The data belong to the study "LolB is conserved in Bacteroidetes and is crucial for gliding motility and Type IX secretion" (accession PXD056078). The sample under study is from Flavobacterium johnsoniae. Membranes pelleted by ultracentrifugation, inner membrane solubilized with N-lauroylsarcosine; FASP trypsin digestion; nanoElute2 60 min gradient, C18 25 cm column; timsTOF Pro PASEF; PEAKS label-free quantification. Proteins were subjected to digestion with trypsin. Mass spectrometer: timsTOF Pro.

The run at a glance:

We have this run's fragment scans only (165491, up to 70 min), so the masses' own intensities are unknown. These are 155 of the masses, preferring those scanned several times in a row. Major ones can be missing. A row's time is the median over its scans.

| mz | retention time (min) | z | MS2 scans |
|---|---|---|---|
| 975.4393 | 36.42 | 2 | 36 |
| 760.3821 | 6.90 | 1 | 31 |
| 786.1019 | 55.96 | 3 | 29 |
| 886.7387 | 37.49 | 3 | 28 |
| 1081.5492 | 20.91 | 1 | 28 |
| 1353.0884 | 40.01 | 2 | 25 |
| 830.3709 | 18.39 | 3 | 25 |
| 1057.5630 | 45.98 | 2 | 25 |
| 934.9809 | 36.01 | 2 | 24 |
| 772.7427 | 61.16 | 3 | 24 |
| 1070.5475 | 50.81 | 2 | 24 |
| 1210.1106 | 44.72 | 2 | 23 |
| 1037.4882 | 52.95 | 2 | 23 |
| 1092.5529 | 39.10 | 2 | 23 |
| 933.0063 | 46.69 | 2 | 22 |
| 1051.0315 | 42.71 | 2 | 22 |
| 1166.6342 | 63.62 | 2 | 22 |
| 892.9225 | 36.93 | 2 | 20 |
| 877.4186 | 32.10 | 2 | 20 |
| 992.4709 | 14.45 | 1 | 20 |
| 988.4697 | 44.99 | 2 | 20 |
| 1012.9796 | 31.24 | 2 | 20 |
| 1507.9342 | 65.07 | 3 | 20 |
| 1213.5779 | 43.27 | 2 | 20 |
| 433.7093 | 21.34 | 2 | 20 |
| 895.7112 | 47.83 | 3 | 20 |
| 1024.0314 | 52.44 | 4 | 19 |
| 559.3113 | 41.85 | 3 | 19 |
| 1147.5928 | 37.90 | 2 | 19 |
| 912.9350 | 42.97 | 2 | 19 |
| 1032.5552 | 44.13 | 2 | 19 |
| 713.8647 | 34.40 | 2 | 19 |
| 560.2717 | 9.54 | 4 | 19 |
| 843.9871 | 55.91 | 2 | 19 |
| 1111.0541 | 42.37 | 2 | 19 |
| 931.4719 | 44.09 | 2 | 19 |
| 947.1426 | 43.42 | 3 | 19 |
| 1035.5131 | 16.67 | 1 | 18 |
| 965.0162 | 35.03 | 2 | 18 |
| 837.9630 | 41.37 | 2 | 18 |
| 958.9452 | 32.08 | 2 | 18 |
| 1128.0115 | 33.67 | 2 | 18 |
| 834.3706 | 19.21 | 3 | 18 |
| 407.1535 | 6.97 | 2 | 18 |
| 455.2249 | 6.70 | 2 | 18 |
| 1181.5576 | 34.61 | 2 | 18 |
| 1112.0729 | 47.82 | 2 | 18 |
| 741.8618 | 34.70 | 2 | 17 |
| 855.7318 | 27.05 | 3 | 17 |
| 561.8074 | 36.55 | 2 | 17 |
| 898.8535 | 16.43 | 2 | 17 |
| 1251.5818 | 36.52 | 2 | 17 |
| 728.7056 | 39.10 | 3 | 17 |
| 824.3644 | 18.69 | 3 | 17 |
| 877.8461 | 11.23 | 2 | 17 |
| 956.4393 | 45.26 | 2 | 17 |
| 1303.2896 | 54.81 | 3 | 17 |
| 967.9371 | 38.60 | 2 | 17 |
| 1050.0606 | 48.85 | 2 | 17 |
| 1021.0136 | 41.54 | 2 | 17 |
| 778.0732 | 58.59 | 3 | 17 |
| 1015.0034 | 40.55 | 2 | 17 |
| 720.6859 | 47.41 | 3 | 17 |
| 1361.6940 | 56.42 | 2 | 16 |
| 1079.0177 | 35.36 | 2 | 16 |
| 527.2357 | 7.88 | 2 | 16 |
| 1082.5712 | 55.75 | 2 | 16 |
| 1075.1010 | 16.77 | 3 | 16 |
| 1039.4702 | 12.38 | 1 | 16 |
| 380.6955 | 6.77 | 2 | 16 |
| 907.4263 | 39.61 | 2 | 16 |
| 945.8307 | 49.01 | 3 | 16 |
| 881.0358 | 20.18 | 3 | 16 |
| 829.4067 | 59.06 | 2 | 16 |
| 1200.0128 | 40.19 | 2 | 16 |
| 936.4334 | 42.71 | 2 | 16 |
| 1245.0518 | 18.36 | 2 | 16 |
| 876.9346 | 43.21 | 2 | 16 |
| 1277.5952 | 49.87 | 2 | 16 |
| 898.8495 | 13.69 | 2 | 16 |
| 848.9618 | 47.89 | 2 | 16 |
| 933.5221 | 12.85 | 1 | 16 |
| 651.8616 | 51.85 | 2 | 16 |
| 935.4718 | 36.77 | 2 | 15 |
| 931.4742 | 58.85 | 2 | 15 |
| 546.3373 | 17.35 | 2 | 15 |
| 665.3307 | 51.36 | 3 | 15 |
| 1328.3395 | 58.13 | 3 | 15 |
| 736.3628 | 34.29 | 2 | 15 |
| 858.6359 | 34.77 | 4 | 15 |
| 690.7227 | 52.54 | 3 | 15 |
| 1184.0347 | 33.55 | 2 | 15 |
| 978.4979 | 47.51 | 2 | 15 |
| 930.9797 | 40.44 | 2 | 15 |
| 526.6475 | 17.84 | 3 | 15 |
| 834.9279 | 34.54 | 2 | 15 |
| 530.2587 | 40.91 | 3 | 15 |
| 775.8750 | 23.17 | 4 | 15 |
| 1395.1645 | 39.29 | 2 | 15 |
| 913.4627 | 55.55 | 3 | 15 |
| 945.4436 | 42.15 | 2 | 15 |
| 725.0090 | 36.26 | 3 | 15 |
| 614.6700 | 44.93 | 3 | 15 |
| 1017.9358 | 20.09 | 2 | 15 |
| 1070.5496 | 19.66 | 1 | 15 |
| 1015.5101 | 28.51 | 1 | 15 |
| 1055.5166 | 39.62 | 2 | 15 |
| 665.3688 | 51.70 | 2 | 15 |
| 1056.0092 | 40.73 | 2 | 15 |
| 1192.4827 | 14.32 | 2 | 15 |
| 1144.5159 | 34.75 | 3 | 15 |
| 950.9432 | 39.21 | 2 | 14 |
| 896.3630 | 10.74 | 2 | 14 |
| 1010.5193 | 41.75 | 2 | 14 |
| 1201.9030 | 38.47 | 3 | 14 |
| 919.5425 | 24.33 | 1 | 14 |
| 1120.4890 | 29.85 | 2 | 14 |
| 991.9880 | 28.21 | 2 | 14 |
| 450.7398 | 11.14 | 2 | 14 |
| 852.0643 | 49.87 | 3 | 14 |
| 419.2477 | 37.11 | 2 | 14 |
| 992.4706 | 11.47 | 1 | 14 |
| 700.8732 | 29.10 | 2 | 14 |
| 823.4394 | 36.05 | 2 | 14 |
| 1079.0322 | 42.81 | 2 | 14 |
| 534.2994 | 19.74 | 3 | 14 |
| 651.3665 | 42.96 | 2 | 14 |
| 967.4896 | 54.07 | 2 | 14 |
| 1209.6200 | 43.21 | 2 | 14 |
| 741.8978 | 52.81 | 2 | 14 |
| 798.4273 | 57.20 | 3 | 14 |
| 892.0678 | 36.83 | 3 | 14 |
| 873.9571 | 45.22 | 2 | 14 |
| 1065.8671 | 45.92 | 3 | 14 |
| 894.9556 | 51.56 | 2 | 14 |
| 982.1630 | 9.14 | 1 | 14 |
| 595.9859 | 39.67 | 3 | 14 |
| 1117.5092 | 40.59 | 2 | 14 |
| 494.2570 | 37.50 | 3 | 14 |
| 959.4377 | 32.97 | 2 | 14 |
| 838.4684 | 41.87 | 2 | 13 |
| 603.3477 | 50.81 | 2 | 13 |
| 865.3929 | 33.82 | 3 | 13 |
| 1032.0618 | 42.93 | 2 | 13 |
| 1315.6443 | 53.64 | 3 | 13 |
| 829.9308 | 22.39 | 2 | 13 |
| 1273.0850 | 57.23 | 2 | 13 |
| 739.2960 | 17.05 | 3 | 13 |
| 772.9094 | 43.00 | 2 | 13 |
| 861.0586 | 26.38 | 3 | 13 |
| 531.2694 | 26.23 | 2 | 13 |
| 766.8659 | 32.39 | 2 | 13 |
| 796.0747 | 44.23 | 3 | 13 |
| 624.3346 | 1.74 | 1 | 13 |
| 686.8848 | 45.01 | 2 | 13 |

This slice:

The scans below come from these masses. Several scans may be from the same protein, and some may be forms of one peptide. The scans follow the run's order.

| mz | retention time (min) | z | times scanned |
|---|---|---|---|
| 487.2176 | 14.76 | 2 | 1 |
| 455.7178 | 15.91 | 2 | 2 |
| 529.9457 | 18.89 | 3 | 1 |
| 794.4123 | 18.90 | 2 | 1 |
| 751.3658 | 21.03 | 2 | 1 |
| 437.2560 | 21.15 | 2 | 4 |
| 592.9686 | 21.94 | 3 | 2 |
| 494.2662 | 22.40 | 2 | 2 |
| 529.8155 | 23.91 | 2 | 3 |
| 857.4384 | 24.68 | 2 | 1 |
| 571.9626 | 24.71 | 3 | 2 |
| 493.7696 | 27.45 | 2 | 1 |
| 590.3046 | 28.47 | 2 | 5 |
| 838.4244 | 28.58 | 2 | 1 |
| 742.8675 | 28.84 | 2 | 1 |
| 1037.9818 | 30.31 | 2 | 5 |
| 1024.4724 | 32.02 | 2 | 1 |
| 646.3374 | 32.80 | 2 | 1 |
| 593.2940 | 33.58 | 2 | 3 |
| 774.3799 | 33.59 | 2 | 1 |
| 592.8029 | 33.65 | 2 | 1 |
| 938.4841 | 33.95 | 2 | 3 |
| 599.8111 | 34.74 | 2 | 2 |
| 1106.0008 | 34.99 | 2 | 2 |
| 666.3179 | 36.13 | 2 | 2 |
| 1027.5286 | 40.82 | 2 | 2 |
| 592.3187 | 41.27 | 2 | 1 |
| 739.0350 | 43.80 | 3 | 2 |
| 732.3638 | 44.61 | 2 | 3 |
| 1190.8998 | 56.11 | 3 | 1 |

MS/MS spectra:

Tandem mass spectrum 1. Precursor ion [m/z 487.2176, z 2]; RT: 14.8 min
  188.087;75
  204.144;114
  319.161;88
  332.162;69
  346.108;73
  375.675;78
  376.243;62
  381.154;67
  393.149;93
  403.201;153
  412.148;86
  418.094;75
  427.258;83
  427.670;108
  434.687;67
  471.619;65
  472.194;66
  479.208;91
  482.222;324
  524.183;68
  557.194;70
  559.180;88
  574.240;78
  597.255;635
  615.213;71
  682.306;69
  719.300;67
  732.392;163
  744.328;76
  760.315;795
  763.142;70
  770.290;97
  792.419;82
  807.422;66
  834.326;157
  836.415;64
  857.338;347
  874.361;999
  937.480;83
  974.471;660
Peak assignments: 319.16 -> y3 | 482.22 -> y4 | 597.26 -> y5 | 760.32 -> y6 | 770.29 -> b6 | 857.34 -> y7-NH3 | 874.36 -> y7
Shortlist:
1. VNYDYDGK (high, 99%)
From: TonB-linked outer membrane protein, SusC/RagA family (SAMN05444388_1266, A0A1M5W982)

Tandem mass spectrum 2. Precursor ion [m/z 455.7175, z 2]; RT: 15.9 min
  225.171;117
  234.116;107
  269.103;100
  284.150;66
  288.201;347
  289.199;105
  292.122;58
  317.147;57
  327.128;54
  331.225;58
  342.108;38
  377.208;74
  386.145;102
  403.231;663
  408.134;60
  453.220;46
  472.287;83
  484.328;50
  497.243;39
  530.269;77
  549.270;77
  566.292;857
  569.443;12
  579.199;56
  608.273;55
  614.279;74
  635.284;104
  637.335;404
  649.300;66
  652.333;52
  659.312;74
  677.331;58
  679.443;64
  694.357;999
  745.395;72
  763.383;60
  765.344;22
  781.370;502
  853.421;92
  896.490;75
Peak assignments: 288.20 -> y2 | 327.13 -> b4-H2O | 403.23 -> y3 | 549.27 -> y4-NH3 | 566.29 -> y4 | 637.34 -> y5 | 677.33 -> y6-NH3 | 694.36 -> y6 | 763.38 -> y7-H2O | 781.37 -> y7
Shortlist:
1. ESGAYDIR (high, 99%)
From: TonB-linked outer membrane protein, SusC/RagA family (SAMN05444388_1266, A0A1M5W982)

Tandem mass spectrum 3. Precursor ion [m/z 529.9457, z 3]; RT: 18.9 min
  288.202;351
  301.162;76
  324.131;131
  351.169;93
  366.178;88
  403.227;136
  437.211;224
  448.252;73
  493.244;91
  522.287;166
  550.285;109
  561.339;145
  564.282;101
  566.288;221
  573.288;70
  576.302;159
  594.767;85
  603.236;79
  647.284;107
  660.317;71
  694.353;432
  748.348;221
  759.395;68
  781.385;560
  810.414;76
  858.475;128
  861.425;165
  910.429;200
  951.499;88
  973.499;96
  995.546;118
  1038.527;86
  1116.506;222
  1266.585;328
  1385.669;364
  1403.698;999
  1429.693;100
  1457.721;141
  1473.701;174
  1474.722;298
Against scan 2, this peptide measures about 677.39 Da heavier. Recurring here: scan 2's y2, y3, y4, y6 and y7.
Peak assignments: 288.20 -> y2 | 324.13 -> internal AHD | 366.18 -> internal HDI | 403.23 -> y3 | 437.21 -> b4 | 566.29 -> y4 | 576.30 -> y10^2+ | 694.35 -> y6 | 781.39 -> y7 | 910.43 -> y8 | 951.50 -> b9 | 1038.53 -> y9 | 1385.67 -> y12-H2O | 1403.70 -> y12 | 1457.72 -> y13-NH3 | 1474.72 -> y13
Shortlist:
1. IAHDIKESGAYDIR (high, 99%)
From: TonB-linked outer membrane protein, SusC/RagA family (SAMN05444388_1266, A0A1M5W982)

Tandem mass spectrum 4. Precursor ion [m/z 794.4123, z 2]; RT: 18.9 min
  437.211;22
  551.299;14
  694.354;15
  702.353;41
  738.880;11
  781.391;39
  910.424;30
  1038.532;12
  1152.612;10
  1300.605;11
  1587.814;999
Same neutral mass as scan 3, at another charge and at about the same time. The peaks in common include scan 3's b4, y6, y7, y8 and y9.
Peak assignments: 437.21 -> b4 | 694.35 -> y6 | 702.35 -> y12^2+ | 781.39 -> y7 | 910.42 -> y8 | 1038.53 -> y9 | 1300.61 -> b12 | 1587.81 -> prec
Shortlist:
1. IAHDIKESGAYDIR (fairly high, 90%)
From: TonB-linked outer membrane protein, SusC/RagA family (SAMN05444388_1266, A0A1M5W982)

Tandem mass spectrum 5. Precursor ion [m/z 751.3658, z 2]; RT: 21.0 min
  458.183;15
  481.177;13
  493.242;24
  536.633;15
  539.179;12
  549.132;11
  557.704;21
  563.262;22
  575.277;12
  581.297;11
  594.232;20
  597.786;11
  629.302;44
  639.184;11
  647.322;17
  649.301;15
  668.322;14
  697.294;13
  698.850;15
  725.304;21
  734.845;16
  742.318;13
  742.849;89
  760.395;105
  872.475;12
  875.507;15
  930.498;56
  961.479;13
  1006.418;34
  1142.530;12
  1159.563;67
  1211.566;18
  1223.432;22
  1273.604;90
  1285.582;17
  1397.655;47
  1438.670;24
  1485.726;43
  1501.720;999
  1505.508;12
Peak assignments: 597.79 -> b11-H2O^2+ | 629.30 -> y5-H2O | 647.32 -> y5 | 725.30 -> b7-NH3 | 742.85 -> prec-NH3^2+ | 760.40 -> y6 | 930.50 -> y8 | 1142.53 -> y10-NH3 | 1159.56 -> y10 | 1273.60 -> y11 | 1501.72 -> prec
Shortlist:
1. DLNNDGIINDKDR (fairly high, 90%)
From: TonB-linked outer membrane protein, SusC/RagA family (SAMN05444388_1266, A0A1M5W982)

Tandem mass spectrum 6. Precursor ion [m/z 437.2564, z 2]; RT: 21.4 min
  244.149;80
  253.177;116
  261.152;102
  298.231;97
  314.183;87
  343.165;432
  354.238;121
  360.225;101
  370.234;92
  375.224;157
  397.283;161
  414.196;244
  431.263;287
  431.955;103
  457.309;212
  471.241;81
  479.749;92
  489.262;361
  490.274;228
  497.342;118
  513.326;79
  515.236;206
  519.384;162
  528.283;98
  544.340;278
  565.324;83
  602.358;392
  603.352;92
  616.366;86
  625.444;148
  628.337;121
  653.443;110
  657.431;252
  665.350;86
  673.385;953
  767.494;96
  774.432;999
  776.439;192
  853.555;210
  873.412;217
Peak assignments: 375.22 -> y3 | 414.20 -> internal AIND | 489.26 -> y4 | 602.36 -> y5 | 673.39 -> y6 | 774.43 -> y7
Shortlist:
1. VTAINDLK (high, 98%)
From: TonB-linked outer membrane protein, SusC/RagA family (SAMN05444388_1266, A0A1M5W982)

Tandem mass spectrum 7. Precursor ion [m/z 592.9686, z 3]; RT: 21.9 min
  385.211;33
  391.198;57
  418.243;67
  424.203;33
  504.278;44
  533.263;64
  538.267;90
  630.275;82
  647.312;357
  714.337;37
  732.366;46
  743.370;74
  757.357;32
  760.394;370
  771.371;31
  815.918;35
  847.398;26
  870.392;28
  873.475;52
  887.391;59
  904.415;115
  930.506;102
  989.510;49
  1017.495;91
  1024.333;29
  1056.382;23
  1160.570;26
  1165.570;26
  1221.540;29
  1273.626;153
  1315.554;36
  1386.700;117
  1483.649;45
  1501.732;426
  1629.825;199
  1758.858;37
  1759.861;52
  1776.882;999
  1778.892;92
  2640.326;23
Compared with scan 5, the neutral mass is about 275.17 Da heavier. The peaks in common include that scan's y5, y6, y8 and y11.
Peak assignments: 391.20 -> b3 | 418.24 -> y3 | 424.20 -> b7^2+ | 504.28 -> b4 | 533.26 -> y4 | 630.28 -> y5-NH3 | 647.31 -> y5 | 732.37 -> b6 | 743.37 -> y6-NH3 | 760.39 -> y6 | 847.40 -> b7 | 873.48 -> y7 | 887.39 -> b8-NH3 | 904.42 -> b8 | 930.51 -> y8 | 989.51 -> a9 | 1017.50 -> b9 | 1273.63 -> y11 | 1386.70 -> y12 | 1501.73 -> y13 | 1629.83 -> y14 | 1776.88 -> prec
Shortlist:
1. FKDLNNDGIINDKDR (high, 99%)
From: TonB-linked outer membrane protein, SusC/RagA family (SAMN05444388_1266, A0A1M5W982)

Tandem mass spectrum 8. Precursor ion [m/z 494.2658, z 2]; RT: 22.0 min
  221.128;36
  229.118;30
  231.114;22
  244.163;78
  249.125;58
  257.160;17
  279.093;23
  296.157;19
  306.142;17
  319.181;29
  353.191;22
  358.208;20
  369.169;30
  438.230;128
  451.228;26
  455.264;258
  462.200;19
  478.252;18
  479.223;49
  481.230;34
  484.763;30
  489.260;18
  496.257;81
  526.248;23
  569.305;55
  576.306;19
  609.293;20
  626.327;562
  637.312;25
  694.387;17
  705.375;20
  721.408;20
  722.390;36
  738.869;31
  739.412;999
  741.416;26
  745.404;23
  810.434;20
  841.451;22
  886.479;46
Peak assignments: 221.13 -> a2 | 231.11 -> b2-H2O | 244.16 -> y2 | 249.13 -> b2 | 358.21 -> y3 | 438.23 -> y4-NH3 | 455.26 -> y4 | 569.31 -> y5 | 609.29 -> y6-NH3 | 626.33 -> y6 | 722.39 -> y7-NH3 | 739.41 -> y7 | 886.48 -> y8
Shortlist:
1. TFLGNPNPK (high, 99%)
From: TonB-linked outer membrane protein, SusC/RagA family (SAMN05444388_1266, A0A1M5W982)

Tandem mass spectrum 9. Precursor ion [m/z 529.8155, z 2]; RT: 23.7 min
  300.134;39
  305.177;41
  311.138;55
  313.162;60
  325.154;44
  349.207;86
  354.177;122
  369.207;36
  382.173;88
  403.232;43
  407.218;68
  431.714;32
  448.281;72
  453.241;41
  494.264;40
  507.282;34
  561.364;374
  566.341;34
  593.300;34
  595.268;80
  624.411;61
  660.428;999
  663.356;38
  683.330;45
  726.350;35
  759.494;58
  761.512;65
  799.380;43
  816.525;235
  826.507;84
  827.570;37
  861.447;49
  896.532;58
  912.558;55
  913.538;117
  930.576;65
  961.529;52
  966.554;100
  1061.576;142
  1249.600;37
Peak assignments: 300.13 -> b4 | 349.21 -> y3 | 382.17 -> b5-NH3 | 448.28 -> y4 | 561.36 -> y5 | 660.43 -> y6 | 759.49 -> y7 | 816.53 -> y8 | 912.56 -> y9-H2O | 913.54 -> y9-NH3 | 930.58 -> y9
Shortlist:
1. GANGVVIVTTK (high, 99%)
From: TonB-linked outer membrane protein, SusC/RagA family (SAMN05444388_1266, A0A1M5W982)

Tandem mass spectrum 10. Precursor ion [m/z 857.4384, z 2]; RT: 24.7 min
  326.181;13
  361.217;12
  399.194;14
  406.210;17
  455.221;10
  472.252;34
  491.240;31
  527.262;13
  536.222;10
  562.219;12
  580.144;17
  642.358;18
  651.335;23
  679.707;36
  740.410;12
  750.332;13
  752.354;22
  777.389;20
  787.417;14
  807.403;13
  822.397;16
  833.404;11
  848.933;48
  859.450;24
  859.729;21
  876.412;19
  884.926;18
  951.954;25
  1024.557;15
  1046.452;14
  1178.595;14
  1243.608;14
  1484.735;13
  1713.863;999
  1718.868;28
Peak assignments: 326.18 -> b3-H2O | 455.22 -> b4-NH3 | 472.25 -> b4 | 491.24 -> y4 | 651.34 -> b6-NH3 | 848.93 -> prec-NH3^2+ | 1484.74 -> y14 | 1713.86 -> prec
Shortlist:
1. TKNQPVANIGEAMQGR (low, 60%)
From: TonB-linked outer membrane protein, SusC/RagA family (SAMN05444388_1266, A0A1M5W982), if the peptide is right

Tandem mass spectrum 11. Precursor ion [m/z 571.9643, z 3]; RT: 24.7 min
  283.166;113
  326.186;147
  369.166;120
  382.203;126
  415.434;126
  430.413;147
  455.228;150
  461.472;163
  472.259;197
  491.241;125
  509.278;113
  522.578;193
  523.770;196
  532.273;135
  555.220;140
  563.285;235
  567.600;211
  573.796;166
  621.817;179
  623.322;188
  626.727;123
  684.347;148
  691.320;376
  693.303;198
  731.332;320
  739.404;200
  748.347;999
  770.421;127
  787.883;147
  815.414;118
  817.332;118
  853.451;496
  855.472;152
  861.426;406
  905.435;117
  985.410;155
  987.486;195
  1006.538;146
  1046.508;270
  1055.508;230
Peak assignments: 326.19 -> b3-H2O | 455.23 -> b4-NH3 | 491.24 -> y4 | 621.82 -> y12^2+ | 691.32 -> y6 | 739.40 -> b7 | 748.35 -> y7 | 853.45 -> b8 | 861.43 -> y8 | 1006.54 -> b10-NH3 | 1046.51 -> y10
Shortlist:
1. TKNQPVANIGEAMQGR (fairly high, 90%)
From: TonB-linked outer membrane protein, SusC/RagA family (SAMN05444388_1266, A0A1M5W982)

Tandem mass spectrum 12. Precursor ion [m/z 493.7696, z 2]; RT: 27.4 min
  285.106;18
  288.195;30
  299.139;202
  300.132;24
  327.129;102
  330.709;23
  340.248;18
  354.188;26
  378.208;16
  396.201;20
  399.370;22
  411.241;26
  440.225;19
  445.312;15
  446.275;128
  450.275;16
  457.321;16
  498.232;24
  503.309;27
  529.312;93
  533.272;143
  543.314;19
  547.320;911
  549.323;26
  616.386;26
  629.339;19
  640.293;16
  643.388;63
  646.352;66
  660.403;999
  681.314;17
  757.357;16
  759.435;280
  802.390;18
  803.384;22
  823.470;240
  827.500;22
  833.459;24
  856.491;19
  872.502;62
Peak assignments: 299.14 -> a2 | 327.13 -> b2 | 330.71 -> y6^2+ | 440.23 -> b3 | 446.28 -> y4 | 529.31 -> y5-H2O | 547.32 -> y5 | 643.39 -> y6-NH3 | 660.40 -> y6 | 681.31 -> b6-H2O | 823.47 -> y7
Shortlist:
1. YYITGTIR (high, 99%)
From: TonB-linked outer membrane protein, SusC/RagA family (SAMN05444388_1266, A0A1M5W982)

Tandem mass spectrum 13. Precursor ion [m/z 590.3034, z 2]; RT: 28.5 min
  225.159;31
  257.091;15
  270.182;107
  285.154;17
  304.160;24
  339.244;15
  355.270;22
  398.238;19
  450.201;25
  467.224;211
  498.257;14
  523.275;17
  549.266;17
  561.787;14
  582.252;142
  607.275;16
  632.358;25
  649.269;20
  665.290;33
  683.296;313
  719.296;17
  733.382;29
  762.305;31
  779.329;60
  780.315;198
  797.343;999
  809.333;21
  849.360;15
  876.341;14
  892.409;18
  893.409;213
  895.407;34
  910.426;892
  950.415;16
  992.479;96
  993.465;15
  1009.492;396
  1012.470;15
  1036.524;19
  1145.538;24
Peak assignments: 270.18 -> b3 | 304.16 -> y2 | 450.20 -> y3-NH3 | 467.22 -> y3 | 561.79 -> y9^2+ | 582.25 -> y4 | 665.29 -> y5-H2O | 683.30 -> y5 | 779.33 -> y6-H2O | 780.32 -> y6-NH3 | 797.34 -> y6 | 892.41 -> y7-H2O | 893.41 -> y7-NH3 | 910.43 -> y7 | 992.48 -> y8-NH3 | 1009.49 -> y8
Shortlist:
1. GIVLNTDYER (high, 99%)
From: TonB-linked outer membrane protein, SusC/RagA family (SAMN05444388_1266, A0A1M5W982)

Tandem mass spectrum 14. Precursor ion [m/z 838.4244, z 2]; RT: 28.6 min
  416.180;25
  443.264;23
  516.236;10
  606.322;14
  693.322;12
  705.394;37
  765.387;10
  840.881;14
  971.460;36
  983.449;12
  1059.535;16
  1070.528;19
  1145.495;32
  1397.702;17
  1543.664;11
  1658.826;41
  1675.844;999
Peak assignments: 443.26 -> b4 | 606.32 -> b5 | 705.39 -> b6 | 971.46 -> y8 | 1070.53 -> y9 | 1675.84 -> prec
Shortlist:
1. KSNIYVSANYFNQK (fairly high, 90%)
From: TonB-linked outer membrane protein, SusC/RagA family (SAMN05444388_1266, A0A1M5W982)

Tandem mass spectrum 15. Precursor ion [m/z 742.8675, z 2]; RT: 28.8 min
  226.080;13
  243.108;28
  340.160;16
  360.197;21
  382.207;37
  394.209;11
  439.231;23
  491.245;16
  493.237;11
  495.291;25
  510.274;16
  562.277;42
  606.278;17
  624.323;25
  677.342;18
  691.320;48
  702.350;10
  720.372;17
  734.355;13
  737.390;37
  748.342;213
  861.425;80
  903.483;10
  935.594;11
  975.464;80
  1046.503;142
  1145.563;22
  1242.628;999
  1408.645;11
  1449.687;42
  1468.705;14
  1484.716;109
Against scan 11, this peptide measures about 229.15 Da lighter. Shared peaks include scan 11's y4, y6, y7, y8 and y10.
Peak assignments: 226.08 -> b2-NH3 | 243.11 -> b2 | 340.16 -> b3 | 360.20 -> y3 | 382.21 -> internal PVAN | 439.23 -> b4 | 491.25 -> y4 | 493.24 -> b5-NH3 | 495.29 -> internal PVANI | 510.27 -> b5 | 562.28 -> y5 | 677.34 -> y13-NH3^2+ | 691.32 -> y6 | 720.37 -> b7-NH3 | 734.36 -> prec-NH3^2+ | 737.39 -> b7 | 748.34 -> y7 | 861.43 -> y8 | 975.46 -> y9 | 1046.50 -> y10 | 1145.56 -> y11 | 1242.63 -> y12
Shortlist:
1. NQPVANIGEAMQGR (high, 99%)
From: TonB-linked outer membrane protein, SusC/RagA family (SAMN05444388_1266, A0A1M5W982)

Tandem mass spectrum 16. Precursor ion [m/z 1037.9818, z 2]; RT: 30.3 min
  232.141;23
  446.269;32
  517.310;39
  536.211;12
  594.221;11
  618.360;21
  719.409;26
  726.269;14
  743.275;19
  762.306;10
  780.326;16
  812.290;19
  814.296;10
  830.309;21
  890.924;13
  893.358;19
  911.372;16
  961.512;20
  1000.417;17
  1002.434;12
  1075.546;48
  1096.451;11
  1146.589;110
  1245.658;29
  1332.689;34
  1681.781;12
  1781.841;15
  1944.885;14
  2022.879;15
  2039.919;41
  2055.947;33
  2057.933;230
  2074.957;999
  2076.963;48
Peak assignments: 232.14 -> y2 | 446.27 -> y4 | 517.31 -> y5 | 594.22 -> b5-H2O | 618.36 -> y6 | 719.41 -> y7 | 743.28 -> b6 | 812.29 -> b7-H2O | 830.31 -> b7 | 890.92 -> y17^2+ | 911.37 -> b8-H2O | 961.51 -> y9 | 1000.42 -> b9 | 1075.55 -> y10 | 1096.45 -> b10-H2O | 1146.59 -> y11 | 1245.66 -> y12 | 1332.69 -> y13 | 2074.96 -> prec
Shortlist:
1. MYTESMSVANNQTTATLGR (high, 99%)
From: TonB-linked outer membrane protein, SusC/RagA family (SAMN05444388_1266, A0A1M5W982)

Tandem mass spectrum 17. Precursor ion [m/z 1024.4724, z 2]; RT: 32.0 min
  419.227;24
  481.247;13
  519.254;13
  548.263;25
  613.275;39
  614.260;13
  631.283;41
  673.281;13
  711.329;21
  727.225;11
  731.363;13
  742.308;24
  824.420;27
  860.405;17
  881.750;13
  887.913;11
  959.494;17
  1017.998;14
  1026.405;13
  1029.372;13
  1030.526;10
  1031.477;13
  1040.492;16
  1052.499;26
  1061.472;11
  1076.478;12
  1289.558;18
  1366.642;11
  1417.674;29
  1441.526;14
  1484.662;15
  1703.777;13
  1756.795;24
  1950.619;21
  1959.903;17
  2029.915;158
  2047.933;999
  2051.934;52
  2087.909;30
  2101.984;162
Peak assignments: 419.23 -> y4 | 548.26 -> y5 | 613.28 -> b6-H2O | 614.26 -> b6-NH3 | 631.28 -> b6 | 711.33 -> y6 | 742.31 -> b7-NH3 | 824.42 -> y7 | 860.41 -> b8 | 887.91 -> y16^2+ | 1061.47 -> b10 | 1417.67 -> y12 | 1756.80 -> y16-H2O | 2047.93 -> prec
Shortlist:
1. SWGSNVQTNSYLYEGTNK (fairly high, 90%)
From: TonB-linked outer membrane protein, SusC/RagA family (SAMN05444388_1266, A0A1M5W982)

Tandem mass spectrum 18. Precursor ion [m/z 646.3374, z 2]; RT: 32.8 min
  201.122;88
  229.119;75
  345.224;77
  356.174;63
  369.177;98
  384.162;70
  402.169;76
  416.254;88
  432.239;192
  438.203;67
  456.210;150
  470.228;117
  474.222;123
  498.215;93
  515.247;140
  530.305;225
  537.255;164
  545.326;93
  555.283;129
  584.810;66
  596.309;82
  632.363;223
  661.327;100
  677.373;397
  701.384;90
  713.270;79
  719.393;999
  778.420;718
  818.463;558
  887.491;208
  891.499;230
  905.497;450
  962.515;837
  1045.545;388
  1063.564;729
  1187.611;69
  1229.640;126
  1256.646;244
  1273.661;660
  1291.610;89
Peak assignments: 201.12 -> a2 | 229.12 -> b2 | 369.18 -> b4-H2O | 456.21 -> b5-H2O | 474.22 -> b5 | 545.33 -> y5 | 555.28 -> b6-H2O | 632.36 -> y6 | 701.38 -> y7-H2O | 719.39 -> y7 | 818.46 -> y8 | 887.49 -> y9-H2O | 905.50 -> y9 | 962.52 -> y10 | 1045.55 -> y11-H2O | 1063.56 -> y11
Shortlist:
1. DLTGSVSSIDVAK (high, 99%)
From: TonB-linked outer membrane protein, SusC/RagA family (SAMN05444388_1266, A0A1M5W982)
Probable co-eluting peptide: ATDNLTFNAGLR, charge 2, m/z 646.83; its peaks: 345.22 -> y3 | 515.25 -> b5 | 530.31 -> y5 | 677.37 -> y6 | 778.42 -> y7

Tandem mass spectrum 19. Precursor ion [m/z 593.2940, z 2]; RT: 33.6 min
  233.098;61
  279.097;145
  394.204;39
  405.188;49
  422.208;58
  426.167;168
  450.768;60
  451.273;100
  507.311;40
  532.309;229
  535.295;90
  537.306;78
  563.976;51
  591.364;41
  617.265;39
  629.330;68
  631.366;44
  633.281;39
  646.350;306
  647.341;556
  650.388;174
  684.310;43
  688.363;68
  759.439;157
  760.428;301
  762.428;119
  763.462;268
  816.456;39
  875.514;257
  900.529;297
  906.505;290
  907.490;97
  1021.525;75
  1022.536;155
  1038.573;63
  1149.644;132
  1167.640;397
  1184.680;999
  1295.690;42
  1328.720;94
Peak assignments: 279.10 -> b2 | 426.17 -> b3 | 532.31 -> y5 | 629.33 -> y6-H2O | 647.34 -> y6 | 760.43 -> y7 | 907.49 -> y8
Shortlist:
1. YDFLN[+0.9840]GSIQK (medium, 70%)
2. YDFLNGSIQK isolated at M+1 (very low, 10%)
Deamidation and a 13C precursor both add about 1 Da.
From: TonB-linked outer membrane protein, SusC/RagA family (SAMN05444388_1266, A0A1M5W982)

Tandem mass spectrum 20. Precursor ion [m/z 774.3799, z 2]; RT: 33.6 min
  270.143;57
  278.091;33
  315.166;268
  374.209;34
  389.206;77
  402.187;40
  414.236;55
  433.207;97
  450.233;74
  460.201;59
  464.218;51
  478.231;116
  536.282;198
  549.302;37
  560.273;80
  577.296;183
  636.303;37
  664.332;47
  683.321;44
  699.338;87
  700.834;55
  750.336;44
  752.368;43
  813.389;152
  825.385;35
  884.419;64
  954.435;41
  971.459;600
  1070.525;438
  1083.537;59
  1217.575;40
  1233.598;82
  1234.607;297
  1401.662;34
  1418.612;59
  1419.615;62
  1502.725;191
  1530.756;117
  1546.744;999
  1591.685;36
Against scan 14, the neutral mass is about 128.09 Da lighter. The peaks in common include that scan's y8 and y9. Moved by the same mass: scan 14's b4 to 315.17 (b3 here), b5 to 478.23 (b4 here), b6 to 577.30 (b5 here).
Peak assignments: 315.17 -> b3 | 450.23 -> a4 | 478.23 -> b4 | 536.28 -> y4 | 549.30 -> a5 | 560.27 -> b5-NH3 | 577.30 -> b5 | 664.33 -> b6 | 699.34 -> y5 | 813.39 -> y6 | 884.42 -> y7 | 954.44 -> y8-NH3 | 971.46 -> y8 | 1070.53 -> y9 | 1233.60 -> y10 | 1401.66 -> b12
Shortlist:
1. SNIYVSANYFNQK (high, 99%)
From: TonB-linked outer membrane protein, SusC/RagA family (SAMN05444388_1266, A0A1M5W982)

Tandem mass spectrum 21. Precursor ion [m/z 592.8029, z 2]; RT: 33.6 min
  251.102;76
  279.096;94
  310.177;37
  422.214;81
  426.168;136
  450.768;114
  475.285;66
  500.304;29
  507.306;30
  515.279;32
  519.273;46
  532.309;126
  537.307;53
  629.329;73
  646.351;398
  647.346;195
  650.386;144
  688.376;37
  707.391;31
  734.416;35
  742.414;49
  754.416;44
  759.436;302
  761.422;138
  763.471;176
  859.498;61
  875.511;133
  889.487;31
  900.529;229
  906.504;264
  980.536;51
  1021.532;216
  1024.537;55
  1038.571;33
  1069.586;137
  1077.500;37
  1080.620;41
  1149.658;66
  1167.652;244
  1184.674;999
Peak assignments: 251.10 -> a2 | 279.10 -> b2 | 426.17 -> b3 | 475.29 -> y4 | 515.28 -> y5-NH3 | 532.31 -> y5 | 629.33 -> y6-NH3 | 646.35 -> y6 | 742.41 -> y7-NH3 | 759.44 -> y7 | 906.50 -> y8 | 1021.53 -> y9
Shortlist:
1. YDFLNGSIQK (high, 99%)
From: TonB-linked outer membrane protein, SusC/RagA family (SAMN05444388_1266, A0A1M5W982)
Probable co-eluting peptide: NGIHIINLYK, charge 2, m/z 592.84; its peaks: 310.18 -> y2 | 422.21 -> b4 | 537.31 -> y4 | 650.39 -> y5 | 763.47 -> y6 | 875.51 -> b8 | 900.53 -> y7 | 1038.57 -> b9

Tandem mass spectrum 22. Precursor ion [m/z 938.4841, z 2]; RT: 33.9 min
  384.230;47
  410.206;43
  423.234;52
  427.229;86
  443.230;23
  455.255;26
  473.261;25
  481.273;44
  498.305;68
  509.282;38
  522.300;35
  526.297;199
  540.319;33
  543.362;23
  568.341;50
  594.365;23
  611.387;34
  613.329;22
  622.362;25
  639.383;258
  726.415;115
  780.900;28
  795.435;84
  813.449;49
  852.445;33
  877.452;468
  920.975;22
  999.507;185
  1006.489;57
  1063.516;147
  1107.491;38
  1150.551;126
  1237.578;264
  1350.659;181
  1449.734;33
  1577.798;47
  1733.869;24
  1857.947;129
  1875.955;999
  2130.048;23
Peak assignments: 410.21 -> b5-NH3 | 423.23 -> y3 | 427.23 -> b5 | 498.31 -> a6 | 522.30 -> y4 | 526.30 -> b6 | 611.39 -> a7 | 622.36 -> b7-NH3 | 639.38 -> b7 | 726.42 -> b8 | 795.44 -> b9-H2O | 813.45 -> b9 | 852.45 -> b10-H2O | 877.45 -> y8 | 999.51 -> b11 | 1006.49 -> y9 | 1063.52 -> y10 | 1150.55 -> y11 | 1237.58 -> y12 | 1350.66 -> y13 | 1449.73 -> y14 | 1577.80 -> y15 | 1733.87 -> y17 | 1875.96 -> prec
Shortlist:
1. AAGVQVISSGEPGSNVTFR (high, 99%)
From: TonB-linked outer membrane protein, SusC/RagA family (SAMN05444388_1266, A0A1M5W982)

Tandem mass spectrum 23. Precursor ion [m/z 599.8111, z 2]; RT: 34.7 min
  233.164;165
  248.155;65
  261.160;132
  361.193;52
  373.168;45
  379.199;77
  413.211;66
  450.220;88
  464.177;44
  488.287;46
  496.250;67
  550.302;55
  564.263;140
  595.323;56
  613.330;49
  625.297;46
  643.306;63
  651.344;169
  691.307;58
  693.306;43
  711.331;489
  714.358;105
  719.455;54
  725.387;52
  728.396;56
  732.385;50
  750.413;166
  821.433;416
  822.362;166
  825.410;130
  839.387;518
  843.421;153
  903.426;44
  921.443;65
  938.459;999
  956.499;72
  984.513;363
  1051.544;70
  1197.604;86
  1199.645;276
Peak assignments: 233.16 -> a2 | 261.16 -> b2 | 450.22 -> y4 | 464.18 -> internal FNSD | 488.29 -> b4 | 564.26 -> y5 | 711.33 -> y6 | 822.36 -> y7-NH3 | 839.39 -> y7 | 938.46 -> y8 | 1051.54 -> y9
Shortlist:
1. FIVQFNSDTK (high, 99%)
From: TonB-linked outer membrane protein, SusC/RagA family (SAMN05444388_1266, A0A1M5W982)
Probable co-eluting peptide: SKYAVTDLFR, charge 2, m/z 600.32; its peaks: 379.20 -> b3 | 550.30 -> y4 | 651.34 -> y5 | 750.41 -> y6 | 984.51 -> y8

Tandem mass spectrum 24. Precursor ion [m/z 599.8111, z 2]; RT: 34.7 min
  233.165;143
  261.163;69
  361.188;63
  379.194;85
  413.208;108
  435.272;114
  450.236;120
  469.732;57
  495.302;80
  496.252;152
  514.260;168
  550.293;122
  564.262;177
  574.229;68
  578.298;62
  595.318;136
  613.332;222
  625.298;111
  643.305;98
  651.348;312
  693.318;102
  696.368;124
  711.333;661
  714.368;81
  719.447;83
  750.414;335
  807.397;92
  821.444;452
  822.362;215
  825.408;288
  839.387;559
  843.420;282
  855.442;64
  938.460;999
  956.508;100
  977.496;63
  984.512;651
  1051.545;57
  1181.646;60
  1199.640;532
The same precursor as scan 23 and at about the same time. The peaks in common include scan 23's b2, y5, y6, y7, y8 and y9.
Peak assignments: 233.17 -> a2 | 261.16 -> b2 | 469.73 -> y8^2+ | 564.26 -> y5 | 693.32 -> y6-H2O | 711.33 -> y6 | 822.36 -> y7-NH3 | 839.39 -> y7 | 938.46 -> y8 | 1051.55 -> y9
Shortlist:
1. FIVQFNSDTK (high, 99%)
From: TonB-linked outer membrane protein, SusC/RagA family (SAMN05444388_1266, A0A1M5W982)
Probable co-eluting peptide: SKYAVTDLFR, charge 2, m/z 600.32; its peaks: 435.27 -> y3 | 450.24 -> b4 | 651.35 -> y5 | 750.41 -> y6 | 984.51 -> y8

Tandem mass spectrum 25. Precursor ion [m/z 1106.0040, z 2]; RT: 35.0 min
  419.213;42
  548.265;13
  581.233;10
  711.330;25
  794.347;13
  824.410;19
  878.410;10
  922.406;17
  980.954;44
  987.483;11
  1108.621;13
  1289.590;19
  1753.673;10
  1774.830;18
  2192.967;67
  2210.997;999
Against scan 17, this peptide measures about 163.06 Da heavier. Recurring here: scan 17's y5, y6 and y7. Shifted by that mass: scan 17's b6 to 794.35 (b7 here).
Peak assignments: 548.27 -> y5 | 581.23 -> b5 | 711.33 -> y6 | 794.35 -> b7 | 824.41 -> y7 | 922.41 -> b8 | 980.95 -> y17^2+ | 987.48 -> y8 | 1289.59 -> y11 | 1774.83 -> y16 | 2211.00 -> prec
Shortlist:
1. YSWGSNVQTNSYLYEGTNK (fairly high, 90%)
From: TonB-linked outer membrane protein, SusC/RagA family (SAMN05444388_1266, A0A1M5W982)

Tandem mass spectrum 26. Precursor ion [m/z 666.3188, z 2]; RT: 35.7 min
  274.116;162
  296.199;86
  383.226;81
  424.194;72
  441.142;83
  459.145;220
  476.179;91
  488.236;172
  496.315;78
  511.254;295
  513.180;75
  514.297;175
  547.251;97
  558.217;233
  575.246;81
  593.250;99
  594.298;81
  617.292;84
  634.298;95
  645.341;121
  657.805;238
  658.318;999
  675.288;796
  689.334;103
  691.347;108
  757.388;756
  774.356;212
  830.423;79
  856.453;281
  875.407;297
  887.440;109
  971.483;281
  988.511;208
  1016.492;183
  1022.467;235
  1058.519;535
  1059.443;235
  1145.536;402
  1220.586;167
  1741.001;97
Peak assignments: 274.12 -> b2 | 476.18 -> b4 | 511.25 -> y4 | 547.25 -> a5 | 575.25 -> b5 | 657.81 -> prec-NH3^2+ | 658.32 -> y5 | 757.39 -> y6 | 856.45 -> y7 | 971.48 -> y8 | 1058.52 -> y9 | 1145.54 -> y10
Shortlist:
1. WSSDVVFSYNK (high, 99%)
From: TonB-linked outer membrane protein, SusC/RagA family (SAMN05444388_1266, A0A1M5W982)

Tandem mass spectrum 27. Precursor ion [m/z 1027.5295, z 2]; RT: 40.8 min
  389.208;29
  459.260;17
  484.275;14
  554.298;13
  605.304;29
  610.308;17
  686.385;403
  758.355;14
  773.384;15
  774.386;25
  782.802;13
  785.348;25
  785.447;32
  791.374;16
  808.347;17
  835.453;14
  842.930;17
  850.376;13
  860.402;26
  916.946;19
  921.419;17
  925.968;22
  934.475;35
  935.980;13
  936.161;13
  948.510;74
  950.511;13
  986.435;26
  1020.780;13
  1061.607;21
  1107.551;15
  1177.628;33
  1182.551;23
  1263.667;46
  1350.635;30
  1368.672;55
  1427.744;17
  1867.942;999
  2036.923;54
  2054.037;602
Peak assignments: 389.21 -> y4 | 484.28 -> b5 | 610.31 -> b7-H2O | 686.39 -> y7 | 773.38 -> b8-H2O | 785.45 -> y8 | 860.40 -> b9-H2O | 925.97 -> y18-NH3^2+ | 934.48 -> y18^2+ | 948.51 -> y9 | 1061.61 -> y10 | 1263.67 -> y12 | 1350.64 -> b13-H2O | 1368.67 -> b13 | 1867.94 -> y18 | 2054.04 -> prec
Shortlist:
1. SVPVTSGYSDIYVPSINAGK (fairly high, 90%)
From: TonB-linked outer membrane protein, SusC/RagA family (SAMN05444388_1266, A0A1M5W982)

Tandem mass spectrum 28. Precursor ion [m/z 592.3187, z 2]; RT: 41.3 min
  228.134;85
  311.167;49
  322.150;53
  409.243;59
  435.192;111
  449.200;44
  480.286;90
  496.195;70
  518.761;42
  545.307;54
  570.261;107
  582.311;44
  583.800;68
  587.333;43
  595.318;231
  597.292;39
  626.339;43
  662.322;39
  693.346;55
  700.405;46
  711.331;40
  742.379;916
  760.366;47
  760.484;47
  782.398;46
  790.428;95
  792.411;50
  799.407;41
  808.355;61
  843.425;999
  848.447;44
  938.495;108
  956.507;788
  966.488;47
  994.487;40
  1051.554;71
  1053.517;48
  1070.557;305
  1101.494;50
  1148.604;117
Peak assignments: 228.13 -> b2 | 409.24 -> y3 | 480.29 -> y4 | 583.80 -> prec-NH3^2+ | 595.32 -> y5 | 742.38 -> y6 | 843.43 -> y7 | 938.50 -> y8-H2O | 956.51 -> y8 | 1053.52 -> y9-NH3 | 1070.56 -> y9
Shortlist:
1. INLTFDAYVK (high, 99%)
From: TonB-linked outer membrane protein, SusC/RagA family (SAMN05444388_1266, A0A1M5W982)

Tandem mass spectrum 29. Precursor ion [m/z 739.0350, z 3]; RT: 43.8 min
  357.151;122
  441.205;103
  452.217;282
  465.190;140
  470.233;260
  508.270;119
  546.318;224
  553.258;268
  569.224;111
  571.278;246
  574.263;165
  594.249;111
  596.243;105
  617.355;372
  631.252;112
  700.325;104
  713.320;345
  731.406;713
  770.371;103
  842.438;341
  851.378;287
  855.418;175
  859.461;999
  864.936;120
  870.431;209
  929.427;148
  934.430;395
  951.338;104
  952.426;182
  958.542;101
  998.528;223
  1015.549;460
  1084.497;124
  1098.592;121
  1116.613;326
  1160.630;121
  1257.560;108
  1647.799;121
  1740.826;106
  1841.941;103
Peak assignments: 470.23 -> b5-H2O | 546.32 -> y5 | 571.28 -> b6-H2O | 617.36 -> y6 | 731.41 -> y7 | 842.44 -> y8-NH3 | 851.38 -> b8 | 855.42 -> y16-H2O^2+ | 859.46 -> y8 | 934.43 -> b9-H2O | 952.43 -> b9 | 958.54 -> y9 | 998.53 -> y10-NH3 | 1015.55 -> y10 | 1098.59 -> y11-H2O | 1116.61 -> y11 | 1257.56 -> b12
Shortlist:
1. EGSTLTFDTFTGVQNASNVVK (fairly high, 90%)
From: TonB-linked outer membrane protein, SusC/RagA family (SAMN05444388_1266, A0A1M5W982)

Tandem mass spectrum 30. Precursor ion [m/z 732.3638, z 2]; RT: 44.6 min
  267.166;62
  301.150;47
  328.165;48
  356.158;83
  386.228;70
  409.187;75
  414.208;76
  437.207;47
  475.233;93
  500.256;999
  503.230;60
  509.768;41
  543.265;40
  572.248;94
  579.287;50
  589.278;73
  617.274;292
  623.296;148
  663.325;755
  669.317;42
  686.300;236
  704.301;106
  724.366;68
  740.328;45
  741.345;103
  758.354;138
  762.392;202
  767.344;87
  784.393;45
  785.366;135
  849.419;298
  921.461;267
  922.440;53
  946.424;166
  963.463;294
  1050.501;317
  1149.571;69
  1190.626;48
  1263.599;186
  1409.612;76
Peak assignments: 623.30 -> y4 | 921.46 -> y7 | 1050.50 -> y8 | 1149.57 -> y9 | 1263.60 -> y11
Shortlist:
1. SLGGVEANIWFDR (high, 99%)
From: TonB-linked outer membrane protein, SusC/RagA family (SAMN05444388_1266, A0A1M5W982)

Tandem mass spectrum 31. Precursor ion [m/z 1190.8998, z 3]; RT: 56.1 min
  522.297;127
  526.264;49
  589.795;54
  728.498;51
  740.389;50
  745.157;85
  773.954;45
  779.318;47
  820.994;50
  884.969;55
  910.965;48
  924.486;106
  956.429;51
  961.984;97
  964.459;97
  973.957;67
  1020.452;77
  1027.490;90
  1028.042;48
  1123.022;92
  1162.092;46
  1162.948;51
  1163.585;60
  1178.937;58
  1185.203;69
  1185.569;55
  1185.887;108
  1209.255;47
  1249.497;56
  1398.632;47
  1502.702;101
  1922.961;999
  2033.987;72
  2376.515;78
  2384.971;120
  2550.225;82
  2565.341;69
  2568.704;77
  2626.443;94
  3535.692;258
Peak assignments: 522.30 -> y4 | 526.26 -> internal PTVGGN | 740.39 -> y6 | 779.32 -> b7 | 924.49 -> y8 | 961.98 -> y18^2+ | 1020.45 -> b9 | 1185.20 -> prec-NH3^3+ | 1502.70 -> b14-H2O | 1922.96 -> y18 | 2033.99 -> y19-NH3
Shortlist:
1. FASDETQQIDNGTLQPTVGGNASEWAIMSYLAR (low, 60%)
From: TonB-linked outer membrane protein, SusC/RagA family (SAMN05444388_1266, A0A1M5W982), if the peptide is right

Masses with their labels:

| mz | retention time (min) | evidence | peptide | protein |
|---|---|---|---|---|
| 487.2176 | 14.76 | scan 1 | VNYDYDGK | TonB-linked outer membrane protein, SusC/RagA family (A0A1M5W982) |
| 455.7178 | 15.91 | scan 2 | ESGAYDIR | TonB-linked outer membrane protein, SusC/RagA family (A0A1M5W982) |
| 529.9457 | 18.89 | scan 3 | IAHDIKESGAYDIR | TonB-linked outer membrane protein, SusC/RagA family (A0A1M5W982) |
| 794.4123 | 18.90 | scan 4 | IAHDIKESGAYDIR | TonB-linked outer membrane protein, SusC/RagA family (A0A1M5W982) |
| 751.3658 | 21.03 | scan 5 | DLNNDGIINDKDR | TonB-linked outer membrane protein, SusC/RagA family (A0A1M5W982) |
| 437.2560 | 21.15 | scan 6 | VTAINDLK | TonB-linked outer membrane protein, SusC/RagA family (A0A1M5W982) |
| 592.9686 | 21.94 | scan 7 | FKDLNNDGIINDKDR | TonB-linked outer membrane protein, SusC/RagA family (A0A1M5W982) |
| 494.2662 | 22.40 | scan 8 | TFLGNPNPK | TonB-linked outer membrane protein, SusC/RagA family (A0A1M5W982) |
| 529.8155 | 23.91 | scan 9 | GANGVVIVTTK | TonB-linked outer membrane protein, SusC/RagA family (A0A1M5W982) |
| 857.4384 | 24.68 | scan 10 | TKNQPVANIGEAMQGR (uncertain) | TonB-linked outer membrane protein, SusC/RagA family (A0A1M5W982), if the peptide is right |
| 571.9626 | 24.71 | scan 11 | TKNQPVANIGEAMQGR | TonB-linked outer membrane protein, SusC/RagA family (A0A1M5W982) |
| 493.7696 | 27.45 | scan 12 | YYITGTIR | TonB-linked outer membrane protein, SusC/RagA family (A0A1M5W982) |
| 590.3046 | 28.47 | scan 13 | GIVLNTDYER | TonB-linked outer membrane protein, SusC/RagA family (A0A1M5W982) |
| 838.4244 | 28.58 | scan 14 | KSNIYVSANYFNQK | TonB-linked outer membrane protein, SusC/RagA family (A0A1M5W982) |
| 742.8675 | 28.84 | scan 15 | NQPVANIGEAMQGR | TonB-linked outer membrane protein, SusC/RagA family (A0A1M5W982) |
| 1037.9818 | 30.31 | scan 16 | MYTESMSVANNQTTATLGR | TonB-linked outer membrane protein, SusC/RagA family (A0A1M5W982) |
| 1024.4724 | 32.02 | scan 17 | SWGSNVQTNSYLYEGTNK | TonB-linked outer membrane protein, SusC/RagA family (A0A1M5W982) |
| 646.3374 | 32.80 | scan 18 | DLTGSVSSIDVAK | TonB-linked outer membrane protein, SusC/RagA family (A0A1M5W982) |
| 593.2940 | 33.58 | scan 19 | YDFLN[+0.9840]GSIQK (uncertain) | TonB-linked outer membrane protein, SusC/RagA family (A0A1M5W982) |
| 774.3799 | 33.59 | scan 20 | SNIYVSANYFNQK | TonB-linked outer membrane protein, SusC/RagA family (A0A1M5W982) |
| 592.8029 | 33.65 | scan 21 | YDFLNGSIQK | TonB-linked outer membrane protein, SusC/RagA family (A0A1M5W982) |
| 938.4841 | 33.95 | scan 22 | AAGVQVISSGEPGSNVTFR | TonB-linked outer membrane protein, SusC/RagA family (A0A1M5W982) |
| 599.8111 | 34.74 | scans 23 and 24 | FIVQFNSDTK | TonB-linked outer membrane protein, SusC/RagA family (A0A1M5W982) |
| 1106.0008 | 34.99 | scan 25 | YSWGSNVQTNSYLYEGTNK | TonB-linked outer membrane protein, SusC/RagA family (A0A1M5W982) |
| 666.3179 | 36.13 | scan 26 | WSSDVVFSYNK | TonB-linked outer membrane protein, SusC/RagA family (A0A1M5W982) |
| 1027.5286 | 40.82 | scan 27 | SVPVTSGYSDIYVPSINAGK | TonB-linked outer membrane protein, SusC/RagA family (A0A1M5W982) |
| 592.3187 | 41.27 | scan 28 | INLTFDAYVK | TonB-linked outer membrane protein, SusC/RagA family (A0A1M5W982) |
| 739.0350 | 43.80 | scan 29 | EGSTLTFDTFTGVQNASNVVK | TonB-linked outer membrane protein, SusC/RagA family (A0A1M5W982) |
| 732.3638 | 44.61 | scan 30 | SLGGVEANIWFDR | TonB-linked outer membrane protein, SusC/RagA family (A0A1M5W982) |
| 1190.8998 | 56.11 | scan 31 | FASDETQQIDNGTLQPTVGGNASEWAIMSYLAR (uncertain) | TonB-linked outer membrane protein, SusC/RagA family (A0A1M5W982), if the peptide is right |

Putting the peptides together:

- Scans 1, 2, 3, 4, 5, 6, 7, 8, 9, 11, 12, 13, 14, 15, 16, 17, 18, 19, 20, 21, 22, 23, 24, 25, 26, 27, 28, 29 and 30: 26 peptides of TonB-linked outer membrane protein, SusC/RagA family (SAMN05444388_1266, A0A1M5W982). These scans cover residues 142-189, 241-251, 257-277, 338-371, 384-397, 465-477, 483-501, 535-544, 578-593, 627-634, 702-711, 721-740, 761-771, 844-867 and 901-919 of its 1023 residues. Scans 10 and 31 may belong here too.